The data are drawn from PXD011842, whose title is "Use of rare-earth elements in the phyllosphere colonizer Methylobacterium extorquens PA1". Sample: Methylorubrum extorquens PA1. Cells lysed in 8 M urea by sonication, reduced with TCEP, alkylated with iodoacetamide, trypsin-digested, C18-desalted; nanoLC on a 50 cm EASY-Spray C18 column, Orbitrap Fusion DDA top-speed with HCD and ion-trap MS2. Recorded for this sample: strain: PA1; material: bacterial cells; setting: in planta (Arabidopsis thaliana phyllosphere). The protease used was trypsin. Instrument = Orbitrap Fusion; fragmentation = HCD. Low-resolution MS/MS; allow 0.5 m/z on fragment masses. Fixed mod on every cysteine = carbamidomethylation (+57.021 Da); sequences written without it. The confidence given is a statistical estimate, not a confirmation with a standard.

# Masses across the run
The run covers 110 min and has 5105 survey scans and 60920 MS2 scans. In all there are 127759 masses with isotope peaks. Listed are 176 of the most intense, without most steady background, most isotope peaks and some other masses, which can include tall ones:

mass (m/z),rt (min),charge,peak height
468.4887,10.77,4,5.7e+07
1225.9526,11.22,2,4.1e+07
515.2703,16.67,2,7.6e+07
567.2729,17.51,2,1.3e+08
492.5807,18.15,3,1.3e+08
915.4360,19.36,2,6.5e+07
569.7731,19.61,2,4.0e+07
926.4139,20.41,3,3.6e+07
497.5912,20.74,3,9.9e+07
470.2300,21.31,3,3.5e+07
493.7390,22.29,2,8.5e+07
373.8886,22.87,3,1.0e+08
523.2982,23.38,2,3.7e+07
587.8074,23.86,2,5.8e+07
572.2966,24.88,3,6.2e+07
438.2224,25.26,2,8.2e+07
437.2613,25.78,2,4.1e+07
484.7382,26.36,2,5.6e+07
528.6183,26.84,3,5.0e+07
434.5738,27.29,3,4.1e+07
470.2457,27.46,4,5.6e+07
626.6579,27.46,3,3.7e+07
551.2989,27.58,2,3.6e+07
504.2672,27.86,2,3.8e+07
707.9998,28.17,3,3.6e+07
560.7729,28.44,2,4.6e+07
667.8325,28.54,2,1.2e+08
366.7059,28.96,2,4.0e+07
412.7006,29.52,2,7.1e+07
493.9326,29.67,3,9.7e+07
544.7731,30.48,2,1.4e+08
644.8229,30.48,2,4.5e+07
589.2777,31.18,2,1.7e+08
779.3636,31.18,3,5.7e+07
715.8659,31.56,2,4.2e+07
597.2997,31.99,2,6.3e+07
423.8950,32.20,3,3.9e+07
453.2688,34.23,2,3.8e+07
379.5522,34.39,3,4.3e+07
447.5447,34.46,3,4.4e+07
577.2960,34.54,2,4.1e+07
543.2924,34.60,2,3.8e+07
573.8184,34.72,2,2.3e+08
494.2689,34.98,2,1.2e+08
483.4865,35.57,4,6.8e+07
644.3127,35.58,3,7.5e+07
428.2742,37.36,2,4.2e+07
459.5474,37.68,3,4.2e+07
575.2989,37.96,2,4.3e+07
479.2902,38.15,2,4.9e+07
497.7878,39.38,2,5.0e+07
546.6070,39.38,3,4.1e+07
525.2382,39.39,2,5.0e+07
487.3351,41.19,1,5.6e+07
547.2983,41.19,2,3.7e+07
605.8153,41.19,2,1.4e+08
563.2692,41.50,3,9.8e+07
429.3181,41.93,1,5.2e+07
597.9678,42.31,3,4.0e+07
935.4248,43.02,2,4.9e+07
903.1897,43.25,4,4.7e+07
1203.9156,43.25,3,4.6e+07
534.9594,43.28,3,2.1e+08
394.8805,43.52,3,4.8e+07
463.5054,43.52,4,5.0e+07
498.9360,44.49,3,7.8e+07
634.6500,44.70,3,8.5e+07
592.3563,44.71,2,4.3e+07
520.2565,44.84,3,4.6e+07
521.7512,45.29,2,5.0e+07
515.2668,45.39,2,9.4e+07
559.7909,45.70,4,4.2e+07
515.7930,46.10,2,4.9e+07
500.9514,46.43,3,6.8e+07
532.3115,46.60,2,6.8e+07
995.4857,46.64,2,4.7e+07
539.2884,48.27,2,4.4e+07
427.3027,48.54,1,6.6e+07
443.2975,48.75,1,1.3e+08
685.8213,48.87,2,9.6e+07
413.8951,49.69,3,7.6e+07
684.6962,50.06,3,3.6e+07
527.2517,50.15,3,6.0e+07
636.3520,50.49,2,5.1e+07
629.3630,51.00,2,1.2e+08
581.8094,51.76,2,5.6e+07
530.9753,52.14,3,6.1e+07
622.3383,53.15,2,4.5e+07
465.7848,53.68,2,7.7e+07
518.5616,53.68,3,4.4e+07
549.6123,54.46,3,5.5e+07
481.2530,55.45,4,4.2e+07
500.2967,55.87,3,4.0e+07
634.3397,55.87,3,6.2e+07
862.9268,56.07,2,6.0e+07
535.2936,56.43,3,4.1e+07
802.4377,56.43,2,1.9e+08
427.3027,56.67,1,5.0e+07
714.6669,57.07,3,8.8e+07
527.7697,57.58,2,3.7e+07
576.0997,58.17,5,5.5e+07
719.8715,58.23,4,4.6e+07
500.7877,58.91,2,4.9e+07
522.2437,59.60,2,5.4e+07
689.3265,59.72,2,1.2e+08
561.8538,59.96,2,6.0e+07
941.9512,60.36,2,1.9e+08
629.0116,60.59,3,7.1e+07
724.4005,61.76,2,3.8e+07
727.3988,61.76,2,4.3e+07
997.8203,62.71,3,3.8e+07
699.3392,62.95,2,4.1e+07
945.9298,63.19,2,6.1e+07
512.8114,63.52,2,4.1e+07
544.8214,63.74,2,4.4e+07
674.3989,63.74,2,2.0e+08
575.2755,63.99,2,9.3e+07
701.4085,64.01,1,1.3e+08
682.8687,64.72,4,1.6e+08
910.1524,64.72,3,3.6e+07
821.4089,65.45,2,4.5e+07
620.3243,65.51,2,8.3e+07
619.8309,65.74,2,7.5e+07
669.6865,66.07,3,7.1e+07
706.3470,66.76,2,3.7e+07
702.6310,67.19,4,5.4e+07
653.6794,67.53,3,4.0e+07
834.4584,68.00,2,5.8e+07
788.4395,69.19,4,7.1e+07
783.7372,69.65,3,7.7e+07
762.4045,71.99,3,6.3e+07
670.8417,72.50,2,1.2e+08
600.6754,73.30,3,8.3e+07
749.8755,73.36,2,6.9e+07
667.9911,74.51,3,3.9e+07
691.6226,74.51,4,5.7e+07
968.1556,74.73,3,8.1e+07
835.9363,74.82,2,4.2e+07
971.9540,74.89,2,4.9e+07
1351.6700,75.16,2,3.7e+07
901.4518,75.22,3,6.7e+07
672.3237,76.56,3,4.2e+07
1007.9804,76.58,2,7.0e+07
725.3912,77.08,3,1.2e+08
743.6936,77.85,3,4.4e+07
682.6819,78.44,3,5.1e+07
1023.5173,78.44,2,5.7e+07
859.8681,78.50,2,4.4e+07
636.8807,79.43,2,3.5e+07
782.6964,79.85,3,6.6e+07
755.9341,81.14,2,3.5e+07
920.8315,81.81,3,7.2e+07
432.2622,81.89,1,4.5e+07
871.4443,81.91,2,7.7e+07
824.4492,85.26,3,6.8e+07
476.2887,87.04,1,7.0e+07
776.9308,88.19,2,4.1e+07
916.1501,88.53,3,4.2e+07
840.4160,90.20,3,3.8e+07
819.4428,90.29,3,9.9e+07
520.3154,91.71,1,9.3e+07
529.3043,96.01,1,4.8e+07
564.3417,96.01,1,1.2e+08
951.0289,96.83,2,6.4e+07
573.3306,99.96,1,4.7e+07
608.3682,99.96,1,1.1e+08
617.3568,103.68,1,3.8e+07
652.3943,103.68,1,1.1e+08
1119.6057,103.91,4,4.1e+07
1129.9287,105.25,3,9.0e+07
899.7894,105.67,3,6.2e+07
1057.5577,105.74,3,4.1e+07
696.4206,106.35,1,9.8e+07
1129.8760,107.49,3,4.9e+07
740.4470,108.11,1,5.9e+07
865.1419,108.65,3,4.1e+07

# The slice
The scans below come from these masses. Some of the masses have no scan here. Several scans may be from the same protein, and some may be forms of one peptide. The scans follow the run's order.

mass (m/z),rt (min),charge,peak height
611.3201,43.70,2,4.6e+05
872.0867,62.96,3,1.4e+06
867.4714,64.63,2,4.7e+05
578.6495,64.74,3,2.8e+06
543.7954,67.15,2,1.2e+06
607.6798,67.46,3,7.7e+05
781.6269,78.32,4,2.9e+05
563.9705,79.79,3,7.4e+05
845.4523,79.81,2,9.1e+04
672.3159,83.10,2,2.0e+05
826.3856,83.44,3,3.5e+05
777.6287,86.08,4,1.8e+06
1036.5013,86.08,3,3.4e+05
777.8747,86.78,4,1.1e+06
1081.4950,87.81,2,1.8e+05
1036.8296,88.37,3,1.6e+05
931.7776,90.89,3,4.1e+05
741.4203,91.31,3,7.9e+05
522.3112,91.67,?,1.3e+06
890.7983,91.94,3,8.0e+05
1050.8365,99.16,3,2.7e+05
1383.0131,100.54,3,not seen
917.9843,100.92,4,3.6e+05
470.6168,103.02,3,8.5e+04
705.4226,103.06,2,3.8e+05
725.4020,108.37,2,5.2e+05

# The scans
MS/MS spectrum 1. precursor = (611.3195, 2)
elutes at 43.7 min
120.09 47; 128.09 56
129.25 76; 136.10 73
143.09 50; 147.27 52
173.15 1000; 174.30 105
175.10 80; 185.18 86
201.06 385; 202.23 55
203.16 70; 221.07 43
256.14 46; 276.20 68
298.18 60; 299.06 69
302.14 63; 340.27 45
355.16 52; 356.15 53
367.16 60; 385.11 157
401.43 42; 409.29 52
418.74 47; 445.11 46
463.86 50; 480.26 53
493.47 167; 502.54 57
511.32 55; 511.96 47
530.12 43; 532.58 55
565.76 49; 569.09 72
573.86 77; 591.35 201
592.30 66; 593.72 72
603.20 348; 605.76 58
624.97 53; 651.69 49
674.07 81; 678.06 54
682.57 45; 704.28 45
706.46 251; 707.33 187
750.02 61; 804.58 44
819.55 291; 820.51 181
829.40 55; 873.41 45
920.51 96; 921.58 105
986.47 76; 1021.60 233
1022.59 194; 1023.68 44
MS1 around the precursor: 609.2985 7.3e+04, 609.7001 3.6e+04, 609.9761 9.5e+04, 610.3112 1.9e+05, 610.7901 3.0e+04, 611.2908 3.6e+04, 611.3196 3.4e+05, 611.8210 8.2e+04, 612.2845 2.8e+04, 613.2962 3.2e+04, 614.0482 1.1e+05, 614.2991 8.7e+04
Proposed sequence: TVTTLDSLSER
Assignment confidence: 99%
Protein: Decarboxylase, Thiamine pyrophosphate-requiring (TK0001_3364, A0A2N9ARM2, Methylorubrum extorquens)
Matched peaks:
| m/z | ion |
|---|---|
| 591.35 | y5 |
| 706.46 | y6 +D |
| 819.55 | y7 +L |
| 920.51 | y8 +T |
| 1021.60 | y9 +T |
| 201.06 | b2 +TV |
| 302.14 | b3 +T |
| 385.11 | b4-H2O |
| 173.15 | a2 |
| 603.20 | precursor-NH3++ |
| 592.30 | y5 isotope |
| 820.51 | y7 isotope |

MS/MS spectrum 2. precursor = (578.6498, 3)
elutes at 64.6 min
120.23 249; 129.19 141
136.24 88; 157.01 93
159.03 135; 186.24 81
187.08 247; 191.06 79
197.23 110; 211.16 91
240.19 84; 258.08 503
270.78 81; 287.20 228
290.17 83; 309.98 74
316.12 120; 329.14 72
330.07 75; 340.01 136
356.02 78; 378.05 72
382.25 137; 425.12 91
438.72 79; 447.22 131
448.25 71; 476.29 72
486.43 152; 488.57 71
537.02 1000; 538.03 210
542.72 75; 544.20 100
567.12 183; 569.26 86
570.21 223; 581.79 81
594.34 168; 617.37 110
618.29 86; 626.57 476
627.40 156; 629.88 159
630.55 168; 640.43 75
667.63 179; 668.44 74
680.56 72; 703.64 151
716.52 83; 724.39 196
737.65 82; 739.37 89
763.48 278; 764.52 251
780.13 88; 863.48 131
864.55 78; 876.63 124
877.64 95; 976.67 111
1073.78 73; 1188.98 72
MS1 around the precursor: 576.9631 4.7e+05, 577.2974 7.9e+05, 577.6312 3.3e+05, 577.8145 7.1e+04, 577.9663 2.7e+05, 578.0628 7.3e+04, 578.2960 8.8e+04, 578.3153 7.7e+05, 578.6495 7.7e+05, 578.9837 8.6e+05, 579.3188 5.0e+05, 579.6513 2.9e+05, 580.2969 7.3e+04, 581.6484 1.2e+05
Proposed sequence: ADAAFADPVIHPLVAAR
Assignment confidence: 99%
Protein: Decarboxylase, Thiamine pyrophosphate-requiring (TK0001_3364, A0A2N9ARM2, Methylorubrum extorquens)
Matched peaks:
| m/z | ion |
|---|---|
| 626.57 | y6 |
| 763.48 | y7 +H |
| 382.25 | y7++ |
| 876.63 | y8 +I |
| 438.72 | y8++ |
| 488.57 | y9++ +V |
| 537.02 | y10++ +P |
| 629.88 | y12++ +AD |
| 703.64 | y13++ +F |
| 739.37 | y14++ +A |
| 187.08 | b2 +AD |
| 258.08 | b3 +A |
| 329.14 | b4 +A |
| 476.29 | b5 +F |
| 486.43 | b10++ |
| 240.19 | b3-H2O |
| 159.03 | a2 or y3++ |
| 594.34 | y11++ or b12-H2O++ |
| 120.23 | immonium F |
| 627.40 | y6 isotope |

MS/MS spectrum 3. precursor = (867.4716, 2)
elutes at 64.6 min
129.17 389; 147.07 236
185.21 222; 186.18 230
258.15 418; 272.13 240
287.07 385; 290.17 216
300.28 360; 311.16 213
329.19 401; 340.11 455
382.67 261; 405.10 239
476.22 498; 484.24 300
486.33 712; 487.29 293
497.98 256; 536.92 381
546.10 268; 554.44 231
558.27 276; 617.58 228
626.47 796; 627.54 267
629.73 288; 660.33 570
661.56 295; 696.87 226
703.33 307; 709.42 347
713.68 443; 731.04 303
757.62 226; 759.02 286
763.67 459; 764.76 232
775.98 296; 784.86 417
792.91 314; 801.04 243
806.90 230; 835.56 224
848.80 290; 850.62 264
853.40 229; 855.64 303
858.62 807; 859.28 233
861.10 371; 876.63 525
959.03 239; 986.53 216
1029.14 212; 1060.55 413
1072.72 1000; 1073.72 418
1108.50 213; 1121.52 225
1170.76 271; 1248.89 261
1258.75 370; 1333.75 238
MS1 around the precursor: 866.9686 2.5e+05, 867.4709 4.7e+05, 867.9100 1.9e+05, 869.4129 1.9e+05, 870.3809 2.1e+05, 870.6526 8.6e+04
The same neutral mass as scan 2, in a different charge state and at about the same time. The peaks in common include that scan's b3, b4, b5, y6, y7, y8, y10++ and y13++.
Proposed sequence: ADAAFADPVIHPLVAAR
Assignment confidence: 99%
Protein: Decarboxylase, Thiamine pyrophosphate-requiring (TK0001_3364, A0A2N9ARM2, Methylorubrum extorquens)
Matched peaks:
| m/z | ion |
|---|---|
| 626.47 | y6 |
| 763.67 | y7 +H |
| 876.63 | y8 +I |
| 1072.72 | y10 +PV |
| 536.92 | y10++ |
| 1258.75 | y12 +AD |
| 703.33 | y13++ +F |
| 258.15 | b3 +ADA |
| 329.19 | b4 +A |
| 476.22 | b5 +F |
| 1108.50 | b11 |
| 709.42 | b14++ +PLV |
| 1170.76 | y11-NH3 |
| 311.16 | b4-H2O |
| 858.62 | precursor-H2O++ |
| 627.54 | y6 isotope |
| 764.76 | y7 isotope |
| 1073.72 | y10 isotope |

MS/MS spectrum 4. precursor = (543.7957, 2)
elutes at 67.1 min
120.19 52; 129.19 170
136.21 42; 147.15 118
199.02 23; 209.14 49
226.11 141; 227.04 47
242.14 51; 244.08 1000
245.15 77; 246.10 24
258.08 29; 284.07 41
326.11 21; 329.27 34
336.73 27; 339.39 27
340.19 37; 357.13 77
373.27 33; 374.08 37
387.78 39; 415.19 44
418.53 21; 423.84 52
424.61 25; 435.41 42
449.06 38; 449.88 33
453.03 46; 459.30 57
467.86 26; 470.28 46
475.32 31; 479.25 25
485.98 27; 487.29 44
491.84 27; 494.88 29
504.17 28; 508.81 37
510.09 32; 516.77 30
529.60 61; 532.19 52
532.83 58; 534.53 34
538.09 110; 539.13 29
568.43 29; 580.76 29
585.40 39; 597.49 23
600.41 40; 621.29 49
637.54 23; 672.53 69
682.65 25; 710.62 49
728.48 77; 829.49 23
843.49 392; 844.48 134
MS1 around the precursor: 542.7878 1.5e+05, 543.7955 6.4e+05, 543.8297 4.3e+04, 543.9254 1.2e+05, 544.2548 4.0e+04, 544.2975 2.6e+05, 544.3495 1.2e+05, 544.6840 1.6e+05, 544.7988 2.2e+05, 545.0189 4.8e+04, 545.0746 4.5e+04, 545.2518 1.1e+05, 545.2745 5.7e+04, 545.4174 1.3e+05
Proposed sequence: [Gln->pyro-Glu]-QFDLKLDPK
Assignment confidence: 99%
Protein: PepSY domain-containing protein (BK022_25465, A0A1S1P009, Methylorubrum extorquens)
Matched peaks:
| m/z | ion |
|---|---|
| 147.15 | y1 +K |
| 244.08 | y2 +P |
| 600.41 | y5 +KLD |
| 487.29 | b4 |
| 728.48 | b6 +KL |
| 843.49 | b7 +D |
| 129.19 | y1-H2O |
| 226.11 | y2-H2O |
| 242.14 | b2-NH3 |
| 357.13 | b3-NH3 |
| 470.28 | b4-NH3 |
| 459.30 | a4 |
| 120.19 | immonium F |
| 844.48 | b7 isotope |

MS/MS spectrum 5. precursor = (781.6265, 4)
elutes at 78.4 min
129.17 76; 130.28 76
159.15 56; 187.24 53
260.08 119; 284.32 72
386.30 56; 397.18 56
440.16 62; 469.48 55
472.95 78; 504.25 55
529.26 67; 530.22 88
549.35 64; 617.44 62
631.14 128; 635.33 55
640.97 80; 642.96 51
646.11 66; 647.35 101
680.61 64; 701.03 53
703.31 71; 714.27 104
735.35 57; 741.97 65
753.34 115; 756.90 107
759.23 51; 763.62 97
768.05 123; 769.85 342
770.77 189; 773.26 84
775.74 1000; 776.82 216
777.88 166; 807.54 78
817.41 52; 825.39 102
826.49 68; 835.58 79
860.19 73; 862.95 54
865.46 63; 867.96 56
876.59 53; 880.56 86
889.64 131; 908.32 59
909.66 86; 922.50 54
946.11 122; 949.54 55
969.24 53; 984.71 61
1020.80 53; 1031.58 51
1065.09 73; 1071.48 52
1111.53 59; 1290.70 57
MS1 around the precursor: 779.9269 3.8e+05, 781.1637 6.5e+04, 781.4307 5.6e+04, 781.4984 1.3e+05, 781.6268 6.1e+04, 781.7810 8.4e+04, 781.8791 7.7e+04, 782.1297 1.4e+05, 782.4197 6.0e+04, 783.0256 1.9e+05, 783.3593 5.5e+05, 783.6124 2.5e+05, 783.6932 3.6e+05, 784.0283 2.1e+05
Proposed sequence: WKEIELDDGM[Oxidation]IEVDDAIDANGKQFDLK
Assignment confidence: 90%
Protein: PepSY domain-containing protein (BK022_25465, A0A1S1P009, Methylorubrum extorquens)
Matched peaks:
| m/z | ion |
|---|---|
| 260.08 | y2 +LK |
| 835.58 | y7 |
| 949.54 | y8 +N |
| 889.64 | y16++ |
| 946.11 | y17++ +I |
| 631.14 | y17+++ |
| 617.44 | b10++ |
| 129.17 | y1-H2O |
| 504.25 | y4-H2O |
| 817.41 | y7-H2O |
| 880.56 | y16-H2O++ |
| 769.85 | y21-H2O+++ |
| 775.74 | y14++ or y21+++ |
| 825.39 | y15++ or b22+++ |

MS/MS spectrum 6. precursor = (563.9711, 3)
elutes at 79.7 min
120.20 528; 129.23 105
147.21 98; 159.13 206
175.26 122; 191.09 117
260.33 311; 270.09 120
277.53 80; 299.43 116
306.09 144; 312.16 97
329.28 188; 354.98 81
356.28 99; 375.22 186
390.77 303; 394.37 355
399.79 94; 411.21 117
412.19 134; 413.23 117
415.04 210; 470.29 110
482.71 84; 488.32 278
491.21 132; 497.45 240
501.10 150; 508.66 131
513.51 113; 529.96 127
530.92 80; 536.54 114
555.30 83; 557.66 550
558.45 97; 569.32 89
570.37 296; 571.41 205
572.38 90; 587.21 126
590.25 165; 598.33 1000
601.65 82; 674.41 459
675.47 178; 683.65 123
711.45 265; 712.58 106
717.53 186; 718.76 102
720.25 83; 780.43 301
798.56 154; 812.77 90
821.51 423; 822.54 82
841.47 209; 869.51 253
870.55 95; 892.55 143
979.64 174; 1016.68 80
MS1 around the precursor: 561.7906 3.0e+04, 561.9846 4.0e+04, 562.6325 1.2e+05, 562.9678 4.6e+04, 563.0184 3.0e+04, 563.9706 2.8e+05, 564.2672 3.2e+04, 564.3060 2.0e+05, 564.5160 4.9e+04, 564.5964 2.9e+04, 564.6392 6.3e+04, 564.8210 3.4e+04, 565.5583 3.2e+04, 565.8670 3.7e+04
Proposed sequence: RPTDAGLSAFWLDIK
Assignment confidence: 99%
Protein: 4-oxalocrotonate tautomerase (BK022_09035, A0A1S1P1Q6, Methylorubrum extorquens)
Matched peaks:
| m/z | ion |
|---|---|
| 147.21 | y1 +K |
| 260.33 | y2 +I |
| 375.22 | y3 +D |
| 488.32 | y4 +L |
| 674.41 | y5 +W |
| 821.51 | y6 +F |
| 892.55 | y7 +A |
| 979.64 | y8 +S |
| 470.29 | b4 |
| 598.33 | b6 +AG |
| 711.45 | b7 +L |
| 356.28 | b7++ |
| 798.56 | b8 +S |
| 399.79 | b8++ |
| 869.51 | b9 +A |
| 1016.68 | b10 +F |
| 780.43 | b8-H2O |
| 390.77 | b8-H2O++ |
| 570.37 | a6 |
| 129.23 | a1 or y1-H2O |
| 120.20 | immonium F |
| 159.13 | immonium W |
| 675.47 | y5 isotope |
| 712.58 | b7 isotope |
| 822.54 | y6 isotope |
| 870.55 | b9 isotope |

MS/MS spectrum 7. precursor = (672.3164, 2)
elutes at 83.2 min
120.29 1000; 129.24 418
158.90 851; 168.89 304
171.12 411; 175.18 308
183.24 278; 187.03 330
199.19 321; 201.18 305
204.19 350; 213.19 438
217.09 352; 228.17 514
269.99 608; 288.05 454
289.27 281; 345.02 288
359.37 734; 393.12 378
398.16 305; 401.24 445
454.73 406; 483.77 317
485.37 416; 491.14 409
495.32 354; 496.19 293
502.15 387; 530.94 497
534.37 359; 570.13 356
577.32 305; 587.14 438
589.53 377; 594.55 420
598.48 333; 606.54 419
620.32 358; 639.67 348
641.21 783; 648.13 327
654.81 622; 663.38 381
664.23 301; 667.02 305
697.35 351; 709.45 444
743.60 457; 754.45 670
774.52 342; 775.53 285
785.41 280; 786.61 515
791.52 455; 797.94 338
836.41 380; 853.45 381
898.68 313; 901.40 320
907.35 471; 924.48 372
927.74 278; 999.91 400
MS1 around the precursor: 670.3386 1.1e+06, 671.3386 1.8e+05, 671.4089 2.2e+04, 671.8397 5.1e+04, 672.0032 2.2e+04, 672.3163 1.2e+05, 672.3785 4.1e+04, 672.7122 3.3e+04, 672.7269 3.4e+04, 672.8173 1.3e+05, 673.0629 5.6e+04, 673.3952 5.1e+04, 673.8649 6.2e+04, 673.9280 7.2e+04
Proposed sequence: no peptide assigned

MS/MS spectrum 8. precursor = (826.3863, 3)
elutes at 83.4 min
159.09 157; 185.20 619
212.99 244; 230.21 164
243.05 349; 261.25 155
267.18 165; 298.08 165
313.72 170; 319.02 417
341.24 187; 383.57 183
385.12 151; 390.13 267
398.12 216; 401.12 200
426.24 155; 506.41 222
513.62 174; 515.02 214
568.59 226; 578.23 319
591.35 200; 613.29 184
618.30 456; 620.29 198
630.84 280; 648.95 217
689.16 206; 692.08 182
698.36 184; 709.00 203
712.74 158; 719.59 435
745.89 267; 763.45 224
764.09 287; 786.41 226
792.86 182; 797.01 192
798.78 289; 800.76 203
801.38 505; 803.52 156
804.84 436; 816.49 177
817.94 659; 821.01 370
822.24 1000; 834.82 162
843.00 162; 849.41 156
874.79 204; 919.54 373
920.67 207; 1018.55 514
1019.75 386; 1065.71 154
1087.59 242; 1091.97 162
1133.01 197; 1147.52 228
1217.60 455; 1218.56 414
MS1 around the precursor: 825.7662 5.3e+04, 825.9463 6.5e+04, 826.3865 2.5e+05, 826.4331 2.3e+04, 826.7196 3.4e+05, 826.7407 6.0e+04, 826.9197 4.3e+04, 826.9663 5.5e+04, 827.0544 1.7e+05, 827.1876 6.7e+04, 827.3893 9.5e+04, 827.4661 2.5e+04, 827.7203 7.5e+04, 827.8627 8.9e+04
Proposed sequence: WKEIELDDGMIEVDDAIDAN[Deamidated]GK
Assignment confidence: 80%
Not ruled out: another sequence or form, 20%
Protein: PepSY domain-containing protein (BK022_25465, A0A1S1P009, Methylorubrum extorquens), if the peptide is right
Matched peaks:
| m/z | ion |
|---|---|
| 319.02 | y3 +N[Deamidated]GK |
| 390.13 | y4 +A |
| 618.30 | y6 +ID |
| 689.16 | y7 +A |
| 919.54 | y9 +DD |
| 1018.55 | y10 +V |
| 1147.52 | y11 +E |
| 630.84 | y12++ +I |
| 1217.60 | b10 |
| 786.41 | y8-H2O |
| 298.08 | b2-NH3 |
| 426.24 | b3-H2O |
| 159.09 | immonium W |
| 920.67 | y9 isotope |
| 1019.75 | y10 isotope |
| 1218.56 | b10 isotope |

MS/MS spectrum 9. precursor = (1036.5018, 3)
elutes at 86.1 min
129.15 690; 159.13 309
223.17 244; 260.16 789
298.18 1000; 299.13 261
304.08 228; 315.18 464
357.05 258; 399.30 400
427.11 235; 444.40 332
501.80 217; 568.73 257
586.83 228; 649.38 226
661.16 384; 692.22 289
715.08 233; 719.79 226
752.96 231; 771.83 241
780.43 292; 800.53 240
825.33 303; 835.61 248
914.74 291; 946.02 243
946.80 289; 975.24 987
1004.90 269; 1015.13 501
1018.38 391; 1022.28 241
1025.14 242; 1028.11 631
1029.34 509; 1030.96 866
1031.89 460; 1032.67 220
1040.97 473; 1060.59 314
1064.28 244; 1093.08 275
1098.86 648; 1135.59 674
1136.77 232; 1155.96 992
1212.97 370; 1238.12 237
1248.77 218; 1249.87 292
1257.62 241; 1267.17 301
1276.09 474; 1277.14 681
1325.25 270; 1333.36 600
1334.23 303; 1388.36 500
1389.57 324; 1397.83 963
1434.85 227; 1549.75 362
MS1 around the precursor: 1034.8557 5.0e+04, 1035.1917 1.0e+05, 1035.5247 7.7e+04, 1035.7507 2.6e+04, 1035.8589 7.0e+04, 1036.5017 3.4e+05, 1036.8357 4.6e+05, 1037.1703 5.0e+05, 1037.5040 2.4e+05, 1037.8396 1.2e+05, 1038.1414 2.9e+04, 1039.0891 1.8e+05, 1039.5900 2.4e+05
Compared with scan 5, the neutral mass is about 15.99 Da lighter. Shared peaks include scan 5's y2, y7 and y17++.
Proposed sequence: WKEIELDDGMIEVDDAIDANGKQFDLK
Assignment confidence: 99%
Protein: PepSY domain-containing protein (BK022_25465, A0A1S1P009, Methylorubrum extorquens)
Matched peaks:
| m/z | ion |
|---|---|
| 260.16 | y2 +LK |
| 835.61 | y7 |
| 1135.59 | y10 +DAN |
| 1248.77 | y11 +I |
| 1434.85 | y13 +DA |
| 1549.75 | y14 +D |
| 825.33 | y15++ +V |
| 946.02 | y17++ +IE |
| 1276.09 | y23++ |
| 315.18 | b2 +WK |
| 129.15 | y1-H2O |
| 298.18 | b2-NH3 |
| 427.11 | b3-NH3 |
| 159.13 | immonium W |
| 1136.77 | y10 isotope |

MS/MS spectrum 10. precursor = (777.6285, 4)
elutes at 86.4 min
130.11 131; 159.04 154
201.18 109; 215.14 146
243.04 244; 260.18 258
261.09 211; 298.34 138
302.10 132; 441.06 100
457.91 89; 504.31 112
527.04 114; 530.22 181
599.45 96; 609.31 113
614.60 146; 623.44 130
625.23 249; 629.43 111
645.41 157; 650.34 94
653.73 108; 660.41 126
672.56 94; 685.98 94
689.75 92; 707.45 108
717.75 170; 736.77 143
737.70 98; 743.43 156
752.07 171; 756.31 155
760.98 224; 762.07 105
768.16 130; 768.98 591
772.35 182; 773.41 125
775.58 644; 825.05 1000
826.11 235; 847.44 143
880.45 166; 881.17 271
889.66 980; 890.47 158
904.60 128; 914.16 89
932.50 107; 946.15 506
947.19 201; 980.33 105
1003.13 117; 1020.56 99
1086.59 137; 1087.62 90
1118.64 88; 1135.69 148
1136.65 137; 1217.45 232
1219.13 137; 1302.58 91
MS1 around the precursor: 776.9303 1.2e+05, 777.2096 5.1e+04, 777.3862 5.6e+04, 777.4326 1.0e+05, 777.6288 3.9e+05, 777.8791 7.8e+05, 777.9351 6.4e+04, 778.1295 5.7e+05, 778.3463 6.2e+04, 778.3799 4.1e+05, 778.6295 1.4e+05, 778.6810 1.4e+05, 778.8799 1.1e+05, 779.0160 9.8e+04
Same neutral mass as scan 9, in a different charge state and at about the same time. Shared peaks include that scan's y2, y10, y15++ and y17++.
Proposed sequence: WKEIELDDGMIEVDDAIDANGKQFDLK
Assignment confidence: 99%
Protein: PepSY domain-containing protein (BK022_25465, A0A1S1P009, Methylorubrum extorquens)
Matched peaks:
| m/z | ion |
|---|---|
| 260.18 | y2 +LK |
| 650.34 | y5 +QFD |
| 1020.56 | y9 |
| 1135.69 | y10 +D |
| 660.41 | y12++ +AI |
| 717.75 | y13++ +D |
| 775.58 | y14++ +D |
| 825.05 | y15++ +V |
| 889.66 | y16++ +E |
| 946.15 | y17++ +I |
| 457.91 | b7++ |
| 1086.59 | b9 +DG |
| 1217.45 | b10 +M |
| 609.31 | b10++ |
| 130.11 | y1-NH3 |
| 504.31 | y4-H2O |
| 932.50 | y8-NH3 |
| 1302.58 | y12-NH3 or a11 |
| 159.04 | immonium W |
| 1087.62 | b9 isotope |

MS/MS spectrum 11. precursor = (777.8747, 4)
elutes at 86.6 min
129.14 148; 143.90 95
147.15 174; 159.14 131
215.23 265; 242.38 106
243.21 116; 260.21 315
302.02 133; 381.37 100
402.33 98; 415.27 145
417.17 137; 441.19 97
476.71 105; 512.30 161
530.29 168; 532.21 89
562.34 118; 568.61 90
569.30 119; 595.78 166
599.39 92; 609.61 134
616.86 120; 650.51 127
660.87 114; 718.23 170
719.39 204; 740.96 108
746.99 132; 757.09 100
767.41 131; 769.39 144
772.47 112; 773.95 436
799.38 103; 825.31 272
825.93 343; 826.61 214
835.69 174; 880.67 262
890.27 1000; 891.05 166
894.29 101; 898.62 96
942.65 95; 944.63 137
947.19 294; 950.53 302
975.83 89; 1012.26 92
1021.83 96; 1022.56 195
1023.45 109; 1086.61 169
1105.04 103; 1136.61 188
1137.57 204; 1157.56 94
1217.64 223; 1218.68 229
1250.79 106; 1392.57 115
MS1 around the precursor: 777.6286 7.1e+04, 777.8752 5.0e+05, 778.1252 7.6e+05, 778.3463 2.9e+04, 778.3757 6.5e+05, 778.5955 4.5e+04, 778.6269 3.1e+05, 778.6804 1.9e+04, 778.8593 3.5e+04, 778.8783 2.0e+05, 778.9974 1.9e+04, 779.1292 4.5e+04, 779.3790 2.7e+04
Relative to scan 10, the neutral mass is about 0.98 Da heavier. Recurring here: scan 10's b9, b10, b10++, y2, y5, y12++ and y15++.
Proposed sequence: WKEIELDDGMIEVDDAIDAN[Deamidated]GKQFDLK
Assignment confidence: 98%
Protein: PepSY domain-containing protein (BK022_25465, A0A1S1P009, Methylorubrum extorquens)
Matched peaks:
| m/z | ion |
|---|---|
| 147.15 | y1 +K |
| 260.21 | y2 +L |
| 650.51 | y5 +QFD |
| 950.53 | y8 +N[Deamidated]GK |
| 1136.61 | y10 +DA |
| 660.87 | y12++ +AI |
| 825.31 | y15++ +VDD |
| 890.27 | y16++ +E |
| 1012.26 | y18++ +MI |
| 799.38 | b6 |
| 1086.61 | b9 +DDG |
| 1217.64 | b10 +M |
| 609.61 | b10++ |
| 1137.57 | b20++ |
| 129.14 | y1-H2O |
| 243.21 | y2-NH3 |
| 159.14 | immonium W |

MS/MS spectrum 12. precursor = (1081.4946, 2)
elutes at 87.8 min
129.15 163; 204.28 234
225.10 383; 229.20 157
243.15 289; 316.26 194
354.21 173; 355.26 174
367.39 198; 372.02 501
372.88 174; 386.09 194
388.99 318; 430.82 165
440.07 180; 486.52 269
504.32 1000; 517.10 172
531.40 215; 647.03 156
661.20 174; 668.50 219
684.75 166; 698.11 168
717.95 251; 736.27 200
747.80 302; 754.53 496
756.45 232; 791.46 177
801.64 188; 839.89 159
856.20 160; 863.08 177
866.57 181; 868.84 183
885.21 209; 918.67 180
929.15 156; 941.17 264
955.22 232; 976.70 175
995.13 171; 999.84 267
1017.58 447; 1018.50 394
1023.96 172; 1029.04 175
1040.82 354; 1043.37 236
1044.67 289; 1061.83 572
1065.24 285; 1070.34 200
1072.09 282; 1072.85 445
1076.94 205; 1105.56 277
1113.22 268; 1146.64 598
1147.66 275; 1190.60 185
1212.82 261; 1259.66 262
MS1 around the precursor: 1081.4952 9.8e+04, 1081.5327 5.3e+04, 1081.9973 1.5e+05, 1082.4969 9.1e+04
Proposed sequence: EIELDDGMIEVDDAIDANGK
Assignment confidence: 90%
Protein: PepSY domain-containing protein (BK022_25465, A0A1S1P009, Methylorubrum extorquens)
Matched peaks:
| m/z | ion |
|---|---|
| 204.28 | y2 +GK |
| 388.99 | y4 +AN |
| 504.32 | y5 +D |
| 918.67 | y9 |
| 1017.58 | y10 +V |
| 1146.64 | y11 +E |
| 1259.66 | y12 +I |
| 243.15 | b2 +EI |
| 372.02 | b3 +E |
| 129.15 | y1-H2O |
| 225.10 | b2-H2O |
| 354.21 | b3-H2O |
| 754.53 | b7-H2O |
| 1072.85 | precursor-H2O++ |
| 372.88 | b3 isotope |
| 1147.66 | y11 isotope |

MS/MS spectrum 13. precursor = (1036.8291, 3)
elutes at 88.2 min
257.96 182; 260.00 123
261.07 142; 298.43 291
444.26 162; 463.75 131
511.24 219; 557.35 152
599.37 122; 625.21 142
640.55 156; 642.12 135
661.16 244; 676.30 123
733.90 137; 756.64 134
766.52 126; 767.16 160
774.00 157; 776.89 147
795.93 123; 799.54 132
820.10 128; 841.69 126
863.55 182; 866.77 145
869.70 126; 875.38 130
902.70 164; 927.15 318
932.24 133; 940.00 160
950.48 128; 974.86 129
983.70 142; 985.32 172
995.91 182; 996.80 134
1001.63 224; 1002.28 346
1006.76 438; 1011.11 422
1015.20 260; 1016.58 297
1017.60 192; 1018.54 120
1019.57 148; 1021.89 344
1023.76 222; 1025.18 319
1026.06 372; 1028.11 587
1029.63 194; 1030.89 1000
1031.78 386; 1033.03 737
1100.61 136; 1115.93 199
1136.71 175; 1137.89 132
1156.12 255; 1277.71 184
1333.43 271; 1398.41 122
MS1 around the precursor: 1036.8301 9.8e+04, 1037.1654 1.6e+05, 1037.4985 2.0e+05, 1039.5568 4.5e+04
The same neutral mass as scan 11, at another charge, but 2 min later. Shared peaks include scan 11's b6, y8 and y10.
Proposed sequence: WKEIELDDGMIEVDDAIDAN[Deamidated]GKQFDLK
Assignment confidence: 70%
Not ruled out: WKEIELDDGMIEVDDAIDANGKQ[Deamidated]FDLK, 10%; another sequence or form, 20%
Localization is not certain.
Protein: PepSY domain-containing protein (BK022_25465, A0A1S1P009, Methylorubrum extorquens), if the peptide is right
Matched peaks, taking the likeliest candidate:
| m/z | ion |
|---|---|
| 950.48 | y8 |
| 511.24 | y9++ +A |
| 1136.71 | y10 +D |
| 1333.43 | y24++ |
| 444.26 | b3 +WKE |
| 557.35 | b4 +I |
| 799.54 | b6 +EL |
| 1029.63 | b8 +DD |
| 1030.89 | precursor-H2O+++ |
| 1137.89 | y10 isotope |

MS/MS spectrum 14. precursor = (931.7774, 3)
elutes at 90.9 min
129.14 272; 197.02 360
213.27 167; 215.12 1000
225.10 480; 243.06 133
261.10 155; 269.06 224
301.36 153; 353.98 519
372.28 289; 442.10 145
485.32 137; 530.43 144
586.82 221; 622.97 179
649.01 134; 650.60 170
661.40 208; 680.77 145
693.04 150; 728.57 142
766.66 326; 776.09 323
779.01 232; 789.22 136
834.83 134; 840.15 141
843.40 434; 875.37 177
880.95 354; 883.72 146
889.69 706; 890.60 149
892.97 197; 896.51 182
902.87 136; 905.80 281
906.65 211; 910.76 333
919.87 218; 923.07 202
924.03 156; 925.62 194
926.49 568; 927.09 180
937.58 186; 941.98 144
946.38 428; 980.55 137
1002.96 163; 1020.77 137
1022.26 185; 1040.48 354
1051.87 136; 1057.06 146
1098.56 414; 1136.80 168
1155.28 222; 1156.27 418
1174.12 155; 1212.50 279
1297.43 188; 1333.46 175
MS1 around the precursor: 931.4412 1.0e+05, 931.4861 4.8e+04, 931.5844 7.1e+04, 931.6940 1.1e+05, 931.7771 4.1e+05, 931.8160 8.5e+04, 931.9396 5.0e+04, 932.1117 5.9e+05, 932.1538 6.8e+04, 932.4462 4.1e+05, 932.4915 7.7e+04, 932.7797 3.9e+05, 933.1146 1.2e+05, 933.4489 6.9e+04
Against scan 10, the neutral mass is about 314.17 Da lighter. Recurring here: scan 10's y5, y9, y16++ and y17++.
Proposed sequence: EIELDDGMIEVDDAIDANGKQFDLK
Assignment confidence: 90%
Protein: PepSY domain-containing protein (BK022_25465, A0A1S1P009, Methylorubrum extorquens)
Matched peaks:
| m/z | ion |
|---|---|
| 650.60 | y5 |
| 1020.77 | y9 |
| 889.69 | y16++ |
| 946.38 | y17++ +I |
| 1040.48 | y19++ +GM |
| 1155.28 | y21++ +DD |
| 243.06 | b2 +EI |
| 372.28 | b3 +E |
| 485.32 | b4 +L |
| 680.77 | b12++ |
| 923.07 | b17++ |
| 1136.80 | b21++ |
| 129.14 | y1-H2O |
| 225.10 | b2-H2O |
| 215.12 | a2 |
| 875.37 | a8 |

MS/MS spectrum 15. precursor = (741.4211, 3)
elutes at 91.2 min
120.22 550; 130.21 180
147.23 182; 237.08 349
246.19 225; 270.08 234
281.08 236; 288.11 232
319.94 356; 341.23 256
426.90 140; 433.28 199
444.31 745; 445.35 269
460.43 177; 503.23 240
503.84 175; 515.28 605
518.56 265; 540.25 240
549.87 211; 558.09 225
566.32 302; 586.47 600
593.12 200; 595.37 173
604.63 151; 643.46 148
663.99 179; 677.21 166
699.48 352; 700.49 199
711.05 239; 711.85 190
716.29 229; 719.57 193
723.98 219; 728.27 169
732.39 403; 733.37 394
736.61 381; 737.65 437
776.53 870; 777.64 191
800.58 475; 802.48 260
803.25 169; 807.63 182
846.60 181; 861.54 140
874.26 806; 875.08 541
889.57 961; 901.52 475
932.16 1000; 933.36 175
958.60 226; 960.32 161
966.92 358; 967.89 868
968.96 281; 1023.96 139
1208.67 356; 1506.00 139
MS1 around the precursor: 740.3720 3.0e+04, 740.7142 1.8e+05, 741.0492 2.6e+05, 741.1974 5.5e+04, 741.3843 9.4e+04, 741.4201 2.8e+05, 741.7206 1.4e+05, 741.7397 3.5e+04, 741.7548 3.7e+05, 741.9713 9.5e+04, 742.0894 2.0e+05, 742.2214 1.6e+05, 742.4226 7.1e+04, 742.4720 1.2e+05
Proposed sequence: HVITDPLLFGDLTTIAAPTVK
Assignment confidence: 99%
Protein: Decarboxylase, Thiamine pyrophosphate-requiring (TK0001_3364, A0A2N9ARM2, Methylorubrum extorquens)
Matched peaks:
| m/z | ion |
|---|---|
| 147.23 | y1 +K |
| 246.19 | y2 +V |
| 444.31 | y4 +PT |
| 515.28 | y5 +A |
| 586.47 | y6 +A |
| 699.48 | y7 +I |
| 800.58 | y8 +T |
| 901.52 | y9 +T |
| 723.98 | y14++ |
| 237.08 | b2 +HV |
| 566.32 | b5 +ITD |
| 776.53 | b7 +PL |
| 889.57 | b8 +L |
| 1208.67 | b11 +FGD |
| 130.21 | y1-NH3 |
| 433.28 | b4-H2O |
| 861.54 | a8 |
| 120.22 | immonium F |
| 700.49 | y7 isotope |
| 777.64 | b7 isotope |

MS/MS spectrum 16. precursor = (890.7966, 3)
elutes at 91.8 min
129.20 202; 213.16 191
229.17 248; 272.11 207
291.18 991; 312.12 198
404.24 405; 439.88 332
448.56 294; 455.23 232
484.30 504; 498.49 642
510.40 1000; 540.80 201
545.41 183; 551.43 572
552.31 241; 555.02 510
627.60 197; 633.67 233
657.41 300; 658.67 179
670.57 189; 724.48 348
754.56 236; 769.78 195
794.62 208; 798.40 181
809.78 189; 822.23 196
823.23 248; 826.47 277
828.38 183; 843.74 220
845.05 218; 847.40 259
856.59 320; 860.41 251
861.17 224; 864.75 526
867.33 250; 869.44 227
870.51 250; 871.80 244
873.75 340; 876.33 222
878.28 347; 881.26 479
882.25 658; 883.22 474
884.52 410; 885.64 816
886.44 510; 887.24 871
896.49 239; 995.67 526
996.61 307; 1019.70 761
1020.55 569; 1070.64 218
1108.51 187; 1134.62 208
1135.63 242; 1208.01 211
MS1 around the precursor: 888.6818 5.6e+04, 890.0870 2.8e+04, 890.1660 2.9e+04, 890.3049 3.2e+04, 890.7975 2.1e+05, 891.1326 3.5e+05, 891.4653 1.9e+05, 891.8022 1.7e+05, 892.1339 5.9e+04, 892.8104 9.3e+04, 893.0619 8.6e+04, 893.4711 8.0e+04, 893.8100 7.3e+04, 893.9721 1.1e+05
Proposed sequence: LGKDPNVTAVLVEEADPQGWFISGK
Assignment confidence: 90%
Protein: 4-oxalocrotonate tautomerase (BK022_09035, A0A1S1P1Q6, Methylorubrum extorquens)
Matched peaks:
| m/z | ion |
|---|---|
| 291.18 | y3 +SGK |
| 404.24 | y4 +I |
| 551.43 | y5 +F |
| 794.62 | y7 +GW |
| 1019.70 | y9 +PQ |
| 510.40 | y9++ |
| 1134.62 | y10 +D |
| 724.48 | b7 |
| 896.49 | b9 +TA |
| 995.67 | b10 +V |
| 498.49 | b10++ |
| 555.02 | b11++ +L |
| 826.47 | b16++ |
| 129.20 | y1-H2O |
| 552.31 | y5 isotope |
| 996.61 | b10 isotope |
| 1020.55 | y9 isotope |

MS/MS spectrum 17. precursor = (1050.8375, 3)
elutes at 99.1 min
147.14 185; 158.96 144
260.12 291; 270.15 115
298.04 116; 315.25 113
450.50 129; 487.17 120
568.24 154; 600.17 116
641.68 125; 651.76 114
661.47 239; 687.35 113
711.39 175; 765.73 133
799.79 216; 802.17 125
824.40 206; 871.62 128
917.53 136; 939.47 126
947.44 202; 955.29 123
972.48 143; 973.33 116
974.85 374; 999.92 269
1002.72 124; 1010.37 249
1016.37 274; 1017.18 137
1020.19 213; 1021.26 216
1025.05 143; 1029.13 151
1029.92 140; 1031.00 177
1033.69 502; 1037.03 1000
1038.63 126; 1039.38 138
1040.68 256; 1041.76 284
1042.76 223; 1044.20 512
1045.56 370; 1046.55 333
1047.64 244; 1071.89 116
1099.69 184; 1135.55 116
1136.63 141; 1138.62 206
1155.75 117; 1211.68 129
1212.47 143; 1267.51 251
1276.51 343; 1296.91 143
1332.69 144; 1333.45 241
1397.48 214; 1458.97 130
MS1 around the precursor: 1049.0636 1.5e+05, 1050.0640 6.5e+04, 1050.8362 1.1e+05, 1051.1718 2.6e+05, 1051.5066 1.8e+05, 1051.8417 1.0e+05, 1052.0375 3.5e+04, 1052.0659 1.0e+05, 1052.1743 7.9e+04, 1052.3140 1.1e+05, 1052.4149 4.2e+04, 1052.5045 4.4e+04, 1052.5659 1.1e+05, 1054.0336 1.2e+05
Proposed sequence: no peptide assigned

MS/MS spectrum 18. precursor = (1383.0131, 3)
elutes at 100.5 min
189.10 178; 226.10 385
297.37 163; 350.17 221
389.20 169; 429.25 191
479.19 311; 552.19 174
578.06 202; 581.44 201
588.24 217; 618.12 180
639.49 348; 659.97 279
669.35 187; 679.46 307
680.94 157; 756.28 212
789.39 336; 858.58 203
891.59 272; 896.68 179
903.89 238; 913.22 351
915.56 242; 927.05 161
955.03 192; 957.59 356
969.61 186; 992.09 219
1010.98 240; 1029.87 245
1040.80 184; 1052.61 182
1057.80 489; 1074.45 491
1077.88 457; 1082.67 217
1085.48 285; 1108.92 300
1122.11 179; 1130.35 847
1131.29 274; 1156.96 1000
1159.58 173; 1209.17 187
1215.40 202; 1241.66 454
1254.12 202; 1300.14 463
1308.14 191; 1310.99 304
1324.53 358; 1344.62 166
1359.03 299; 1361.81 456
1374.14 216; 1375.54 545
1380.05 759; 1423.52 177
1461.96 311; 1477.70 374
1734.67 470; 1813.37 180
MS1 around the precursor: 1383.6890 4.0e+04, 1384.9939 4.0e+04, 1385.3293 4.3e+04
Proposed sequence: not identified

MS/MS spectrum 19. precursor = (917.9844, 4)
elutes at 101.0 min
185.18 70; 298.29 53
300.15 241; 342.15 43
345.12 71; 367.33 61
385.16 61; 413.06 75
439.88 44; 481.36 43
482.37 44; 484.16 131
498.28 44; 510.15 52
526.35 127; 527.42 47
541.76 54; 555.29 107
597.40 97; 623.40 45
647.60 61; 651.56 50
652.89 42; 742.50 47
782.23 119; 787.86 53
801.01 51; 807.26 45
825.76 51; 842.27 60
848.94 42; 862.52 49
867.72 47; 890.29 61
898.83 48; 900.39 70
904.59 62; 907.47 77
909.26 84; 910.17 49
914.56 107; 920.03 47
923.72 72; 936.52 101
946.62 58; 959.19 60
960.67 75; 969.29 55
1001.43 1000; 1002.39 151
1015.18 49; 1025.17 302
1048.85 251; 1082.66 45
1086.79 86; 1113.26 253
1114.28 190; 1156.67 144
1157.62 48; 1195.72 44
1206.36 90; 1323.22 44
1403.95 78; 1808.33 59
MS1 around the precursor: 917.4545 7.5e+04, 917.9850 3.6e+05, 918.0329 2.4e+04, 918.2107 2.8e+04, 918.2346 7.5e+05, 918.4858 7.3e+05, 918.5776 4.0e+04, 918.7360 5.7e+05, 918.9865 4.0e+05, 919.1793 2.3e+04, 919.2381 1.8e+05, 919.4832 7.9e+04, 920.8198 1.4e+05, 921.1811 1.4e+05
Proposed sequence: LADLLAAPVYGSSWPAHIPFPTAHPLWMGNLPTK
Assignment confidence: 90%
Protein: Decarboxylase, Thiamine pyrophosphate-requiring (TK0001_3364, A0A2N9ARM2, Methylorubrum extorquens)
Matched peaks:
| m/z | ion |
|---|---|
| 345.12 | y3 +PTK |
| 946.62 | y8 |
| 1156.67 | y10 +PL |
| 782.23 | y14++ |
| 960.67 | y17++ +IPF |
| 1113.26 | y20++ +PAH |
| 1206.36 | y21++ +W |
| 1001.43 | y27+++ |
| 1025.17 | y28+++ +A |
| 1048.85 | y29+++ +A |
| 185.18 | b2 +LA |
| 300.15 | b3 +D |
| 526.35 | b5 +LL |
| 597.40 | b6 +A |
| 555.29 | y5-NH3 |
| 527.42 | b5 isotope |
| 1157.62 | y10 isotope |

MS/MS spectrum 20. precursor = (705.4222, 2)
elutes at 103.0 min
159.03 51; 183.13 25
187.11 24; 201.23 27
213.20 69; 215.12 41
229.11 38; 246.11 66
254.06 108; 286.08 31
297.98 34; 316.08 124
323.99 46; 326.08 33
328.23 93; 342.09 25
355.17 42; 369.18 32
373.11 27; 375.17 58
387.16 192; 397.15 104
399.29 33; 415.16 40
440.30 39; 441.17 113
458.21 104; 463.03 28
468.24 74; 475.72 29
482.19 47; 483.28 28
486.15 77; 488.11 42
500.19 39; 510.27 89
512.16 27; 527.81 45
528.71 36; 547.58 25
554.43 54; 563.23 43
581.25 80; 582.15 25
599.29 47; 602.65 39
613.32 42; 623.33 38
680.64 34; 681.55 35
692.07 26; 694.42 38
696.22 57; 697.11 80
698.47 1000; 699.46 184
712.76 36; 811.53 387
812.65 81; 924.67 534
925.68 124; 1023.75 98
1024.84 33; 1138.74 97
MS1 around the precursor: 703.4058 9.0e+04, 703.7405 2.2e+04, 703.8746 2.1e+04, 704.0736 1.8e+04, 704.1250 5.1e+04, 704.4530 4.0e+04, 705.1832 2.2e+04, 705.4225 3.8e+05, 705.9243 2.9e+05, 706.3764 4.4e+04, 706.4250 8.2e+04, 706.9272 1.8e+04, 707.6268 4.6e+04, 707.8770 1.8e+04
Proposed sequence: ASLDVLLPLLEAR
Assignment confidence: 99%
Protein: Decarboxylase, Thiamine pyrophosphate-requiring (TK0001_3364, A0A2N9ARM2, Methylorubrum extorquens)
Matched peaks:
| m/z | ion |
|---|---|
| 246.11 | y2 +AR |
| 375.17 | y3 +E |
| 488.11 | y4 +L |
| 698.47 | y6 +PL |
| 811.53 | y7 +L |
| 924.67 | y8 +L |
| 1023.75 | y9 +V |
| 1138.74 | y10 +D |
| 159.03 | b2 +AS |
| 387.16 | b4 +LD |
| 486.15 | b5 +V |
| 599.29 | b6 +L |
| 229.11 | y2-NH3 |
| 254.06 | b3-H2O |
| 369.18 | b4-H2O |
| 468.24 | b5-H2O |
| 581.25 | b6-H2O |
| 694.42 | b7-H2O |
| 458.21 | a5 |
| 582.15 | b6-H2O isotope |
| 699.46 | y6 isotope |
| 812.65 | y7 isotope |
| 925.68 | y8 isotope |
| 1024.84 | y9 isotope |

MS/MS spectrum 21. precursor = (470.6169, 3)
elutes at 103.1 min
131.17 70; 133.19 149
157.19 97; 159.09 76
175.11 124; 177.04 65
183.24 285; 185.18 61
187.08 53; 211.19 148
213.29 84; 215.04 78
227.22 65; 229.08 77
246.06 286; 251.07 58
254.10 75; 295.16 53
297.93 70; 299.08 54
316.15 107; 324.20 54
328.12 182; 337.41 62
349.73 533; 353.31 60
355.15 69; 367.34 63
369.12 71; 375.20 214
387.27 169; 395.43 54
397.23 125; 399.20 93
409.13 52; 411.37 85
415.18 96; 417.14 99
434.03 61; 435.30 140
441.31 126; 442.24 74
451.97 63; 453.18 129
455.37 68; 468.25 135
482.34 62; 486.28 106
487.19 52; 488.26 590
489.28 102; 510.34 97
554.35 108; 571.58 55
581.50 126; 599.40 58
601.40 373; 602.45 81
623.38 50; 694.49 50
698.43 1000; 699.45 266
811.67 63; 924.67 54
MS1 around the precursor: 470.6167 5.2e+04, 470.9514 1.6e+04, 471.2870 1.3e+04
The same neutral mass as scan 20, at another charge and at about the same time. Shared peaks include that scan's b4, b5, b6, y2, y3, y4, y6 and y8.
Proposed sequence: ASLDVLLPLLEAR
Assignment confidence: 99%
Protein: Decarboxylase, Thiamine pyrophosphate-requiring (TK0001_3364, A0A2N9ARM2, Methylorubrum extorquens)
Matched peaks:
| m/z | ion |
|---|---|
| 175.11 | y1 +R |
| 246.06 | y2 +A |
| 375.20 | y3 +E |
| 488.26 | y4 +L |
| 601.40 | y5 +L |
| 698.43 | y6 +P |
| 349.73 | y6++ |
| 924.67 | y8 +LL |
| 159.09 | b2 +AS |
| 387.27 | b4 +LD |
| 486.28 | b5 +V |
| 599.40 | b6 +L |
| 157.19 | y1-H2O |
| 254.10 | b3-H2O |
| 369.12 | b4-H2O |
| 468.25 | b5-H2O |
| 131.17 | a2 |
| 489.28 | y4 isotope |
| 602.45 | y5 isotope |
| 699.45 | y6 isotope |

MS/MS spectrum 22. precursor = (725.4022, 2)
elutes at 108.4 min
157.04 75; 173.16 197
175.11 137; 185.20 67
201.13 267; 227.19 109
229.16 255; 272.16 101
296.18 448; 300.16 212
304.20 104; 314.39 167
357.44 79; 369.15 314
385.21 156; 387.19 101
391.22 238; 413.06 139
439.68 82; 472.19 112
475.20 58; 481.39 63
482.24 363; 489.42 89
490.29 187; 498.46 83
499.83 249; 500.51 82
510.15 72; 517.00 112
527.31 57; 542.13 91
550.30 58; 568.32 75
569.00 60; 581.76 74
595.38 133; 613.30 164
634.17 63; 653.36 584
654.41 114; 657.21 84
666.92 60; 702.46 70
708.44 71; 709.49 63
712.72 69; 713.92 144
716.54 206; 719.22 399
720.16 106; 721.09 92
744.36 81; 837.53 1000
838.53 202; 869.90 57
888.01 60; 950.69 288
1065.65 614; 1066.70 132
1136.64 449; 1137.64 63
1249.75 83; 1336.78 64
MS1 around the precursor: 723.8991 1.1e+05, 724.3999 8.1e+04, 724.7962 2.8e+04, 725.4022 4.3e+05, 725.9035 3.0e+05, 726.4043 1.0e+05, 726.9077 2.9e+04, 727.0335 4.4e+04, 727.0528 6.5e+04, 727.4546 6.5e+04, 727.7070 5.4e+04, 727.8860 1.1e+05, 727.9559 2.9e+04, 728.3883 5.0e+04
Proposed sequence: [Carbamyl]-VEDILKKEGFTK
Assignment confidence: 75%
Not ruled out: another sequence or form, 25%
Protein: PepSY domain-containing protein (BK022_25465, A0A1S1P009, Methylorubrum extorquens), if the peptide is right
Matched peaks:
| m/z | ion |
|---|---|
| 837.53 | y7 |
| 950.69 | y8 +L |
| 272.16 | b2 +[Carbamyl]-VE |
| 387.19 | b3 +D |
| 613.30 | b5 +IL |
| 499.83 | b8++ +KKE |
| 369.15 | b3-H2O |
| 482.24 | b4-H2O |
| 595.38 | b5-H2O |
| 472.19 | a4 |
| 716.54 | precursor-H2O++ |
| 838.53 | y7 isotope |

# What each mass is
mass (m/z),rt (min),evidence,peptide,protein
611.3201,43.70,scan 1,TVTTLDSLSER,"Decarboxylase, Thiamine pyrophosphate-requiring (A0A2N9ARM2)"
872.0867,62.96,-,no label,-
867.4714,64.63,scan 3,ADAAFADPVIHPLVAAR,"Decarboxylase, Thiamine pyrophosphate-requiring (A0A2N9ARM2)"
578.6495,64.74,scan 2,ADAAFADPVIHPLVAAR,"Decarboxylase, Thiamine pyrophosphate-requiring (A0A2N9ARM2)"
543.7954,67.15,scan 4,[Gln->pyro-Glu]-QFDLKLDPK,PepSY domain-containing protein (A0A1S1P009)
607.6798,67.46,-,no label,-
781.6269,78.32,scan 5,WKEIELDDGM[Oxidation]IEVDDAIDANGKQFDLK,PepSY domain-containing protein (A0A1S1P009)
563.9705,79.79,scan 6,RPTDAGLSAFWLDIK,4-oxalocrotonate tautomerase (A0A1S1P1Q6)
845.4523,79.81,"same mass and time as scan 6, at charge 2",RPTDAGLSAFWLDIK,4-oxalocrotonate tautomerase (A0A1S1P1Q6)
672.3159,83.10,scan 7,no label,-
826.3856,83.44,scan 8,WKEIELDDGMIEVDDAIDAN[Deamidated]GK (uncertain),"PepSY domain-containing protein (A0A1S1P009), if the peptide is right"
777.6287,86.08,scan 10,WKEIELDDGMIEVDDAIDANGKQFDLK,PepSY domain-containing protein (A0A1S1P009)
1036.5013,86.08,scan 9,WKEIELDDGMIEVDDAIDANGKQFDLK,PepSY domain-containing protein (A0A1S1P009)
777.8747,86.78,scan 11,WKEIELDDGMIEVDDAIDAN[Deamidated]GKQFDLK,PepSY domain-containing protein (A0A1S1P009)
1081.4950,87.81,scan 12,EIELDDGMIEVDDAIDANGK,PepSY domain-containing protein (A0A1S1P009)
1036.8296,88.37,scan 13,WKEIELDDGMIEVDDAIDAN[Deamidated]GKQFDLK (uncertain),"PepSY domain-containing protein (A0A1S1P009), if the peptide is right"
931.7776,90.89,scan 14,EIELDDGMIEVDDAIDANGKQFDLK,PepSY domain-containing protein (A0A1S1P009)
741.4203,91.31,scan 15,HVITDPLLFGDLTTIAAPTVK,"Decarboxylase, Thiamine pyrophosphate-requiring (A0A2N9ARM2)"
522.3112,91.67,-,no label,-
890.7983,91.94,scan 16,LGKDPNVTAVLVEEADPQGWFISGK,4-oxalocrotonate tautomerase (A0A1S1P1Q6)
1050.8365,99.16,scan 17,no label,-
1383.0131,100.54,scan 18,no label,-
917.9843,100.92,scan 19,LADLLAAPVYGSSWPAHIPFPTAHPLWMGNLPTK,"Decarboxylase, Thiamine pyrophosphate-requiring (A0A2N9ARM2)"
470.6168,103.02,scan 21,ASLDVLLPLLEAR,"Decarboxylase, Thiamine pyrophosphate-requiring (A0A2N9ARM2)"
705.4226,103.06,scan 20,ASLDVLLPLLEAR,"Decarboxylase, Thiamine pyrophosphate-requiring (A0A2N9ARM2)"
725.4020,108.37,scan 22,[Carbamyl]-VEDILKKEGFTK (uncertain),"PepSY domain-containing protein (A0A1S1P009), if the peptide is right"

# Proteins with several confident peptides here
- Scans 1, 2, 3, 15, 19, 20 and 21: 5 peptides of Decarboxylase, Thiamine pyrophosphate-requiring (TK0001_3364, A0A2N9ARM2, Methylorubrum extorquens). These scans cover residues 43-53, 156-176, 273-306, 371-383 and 413-429 of its 603 residues.
- Scans 4, 5, 9, 10, 11, 12 and 14: 4 peptides of PepSY domain-containing protein (BK022_25465, A0A1S1P009, Methylorubrum extorquens). These scans cover residues 46-76 of its 86 residues. Scans 8, 13 and 22 may belong here too.
- Scans 6 and 16: 2 peptides of 4-oxalocrotonate tautomerase (BK022_09035, A0A1S1P1Q6, Methylorubrum extorquens). These scans cover residues 33-72 of its 134 residues.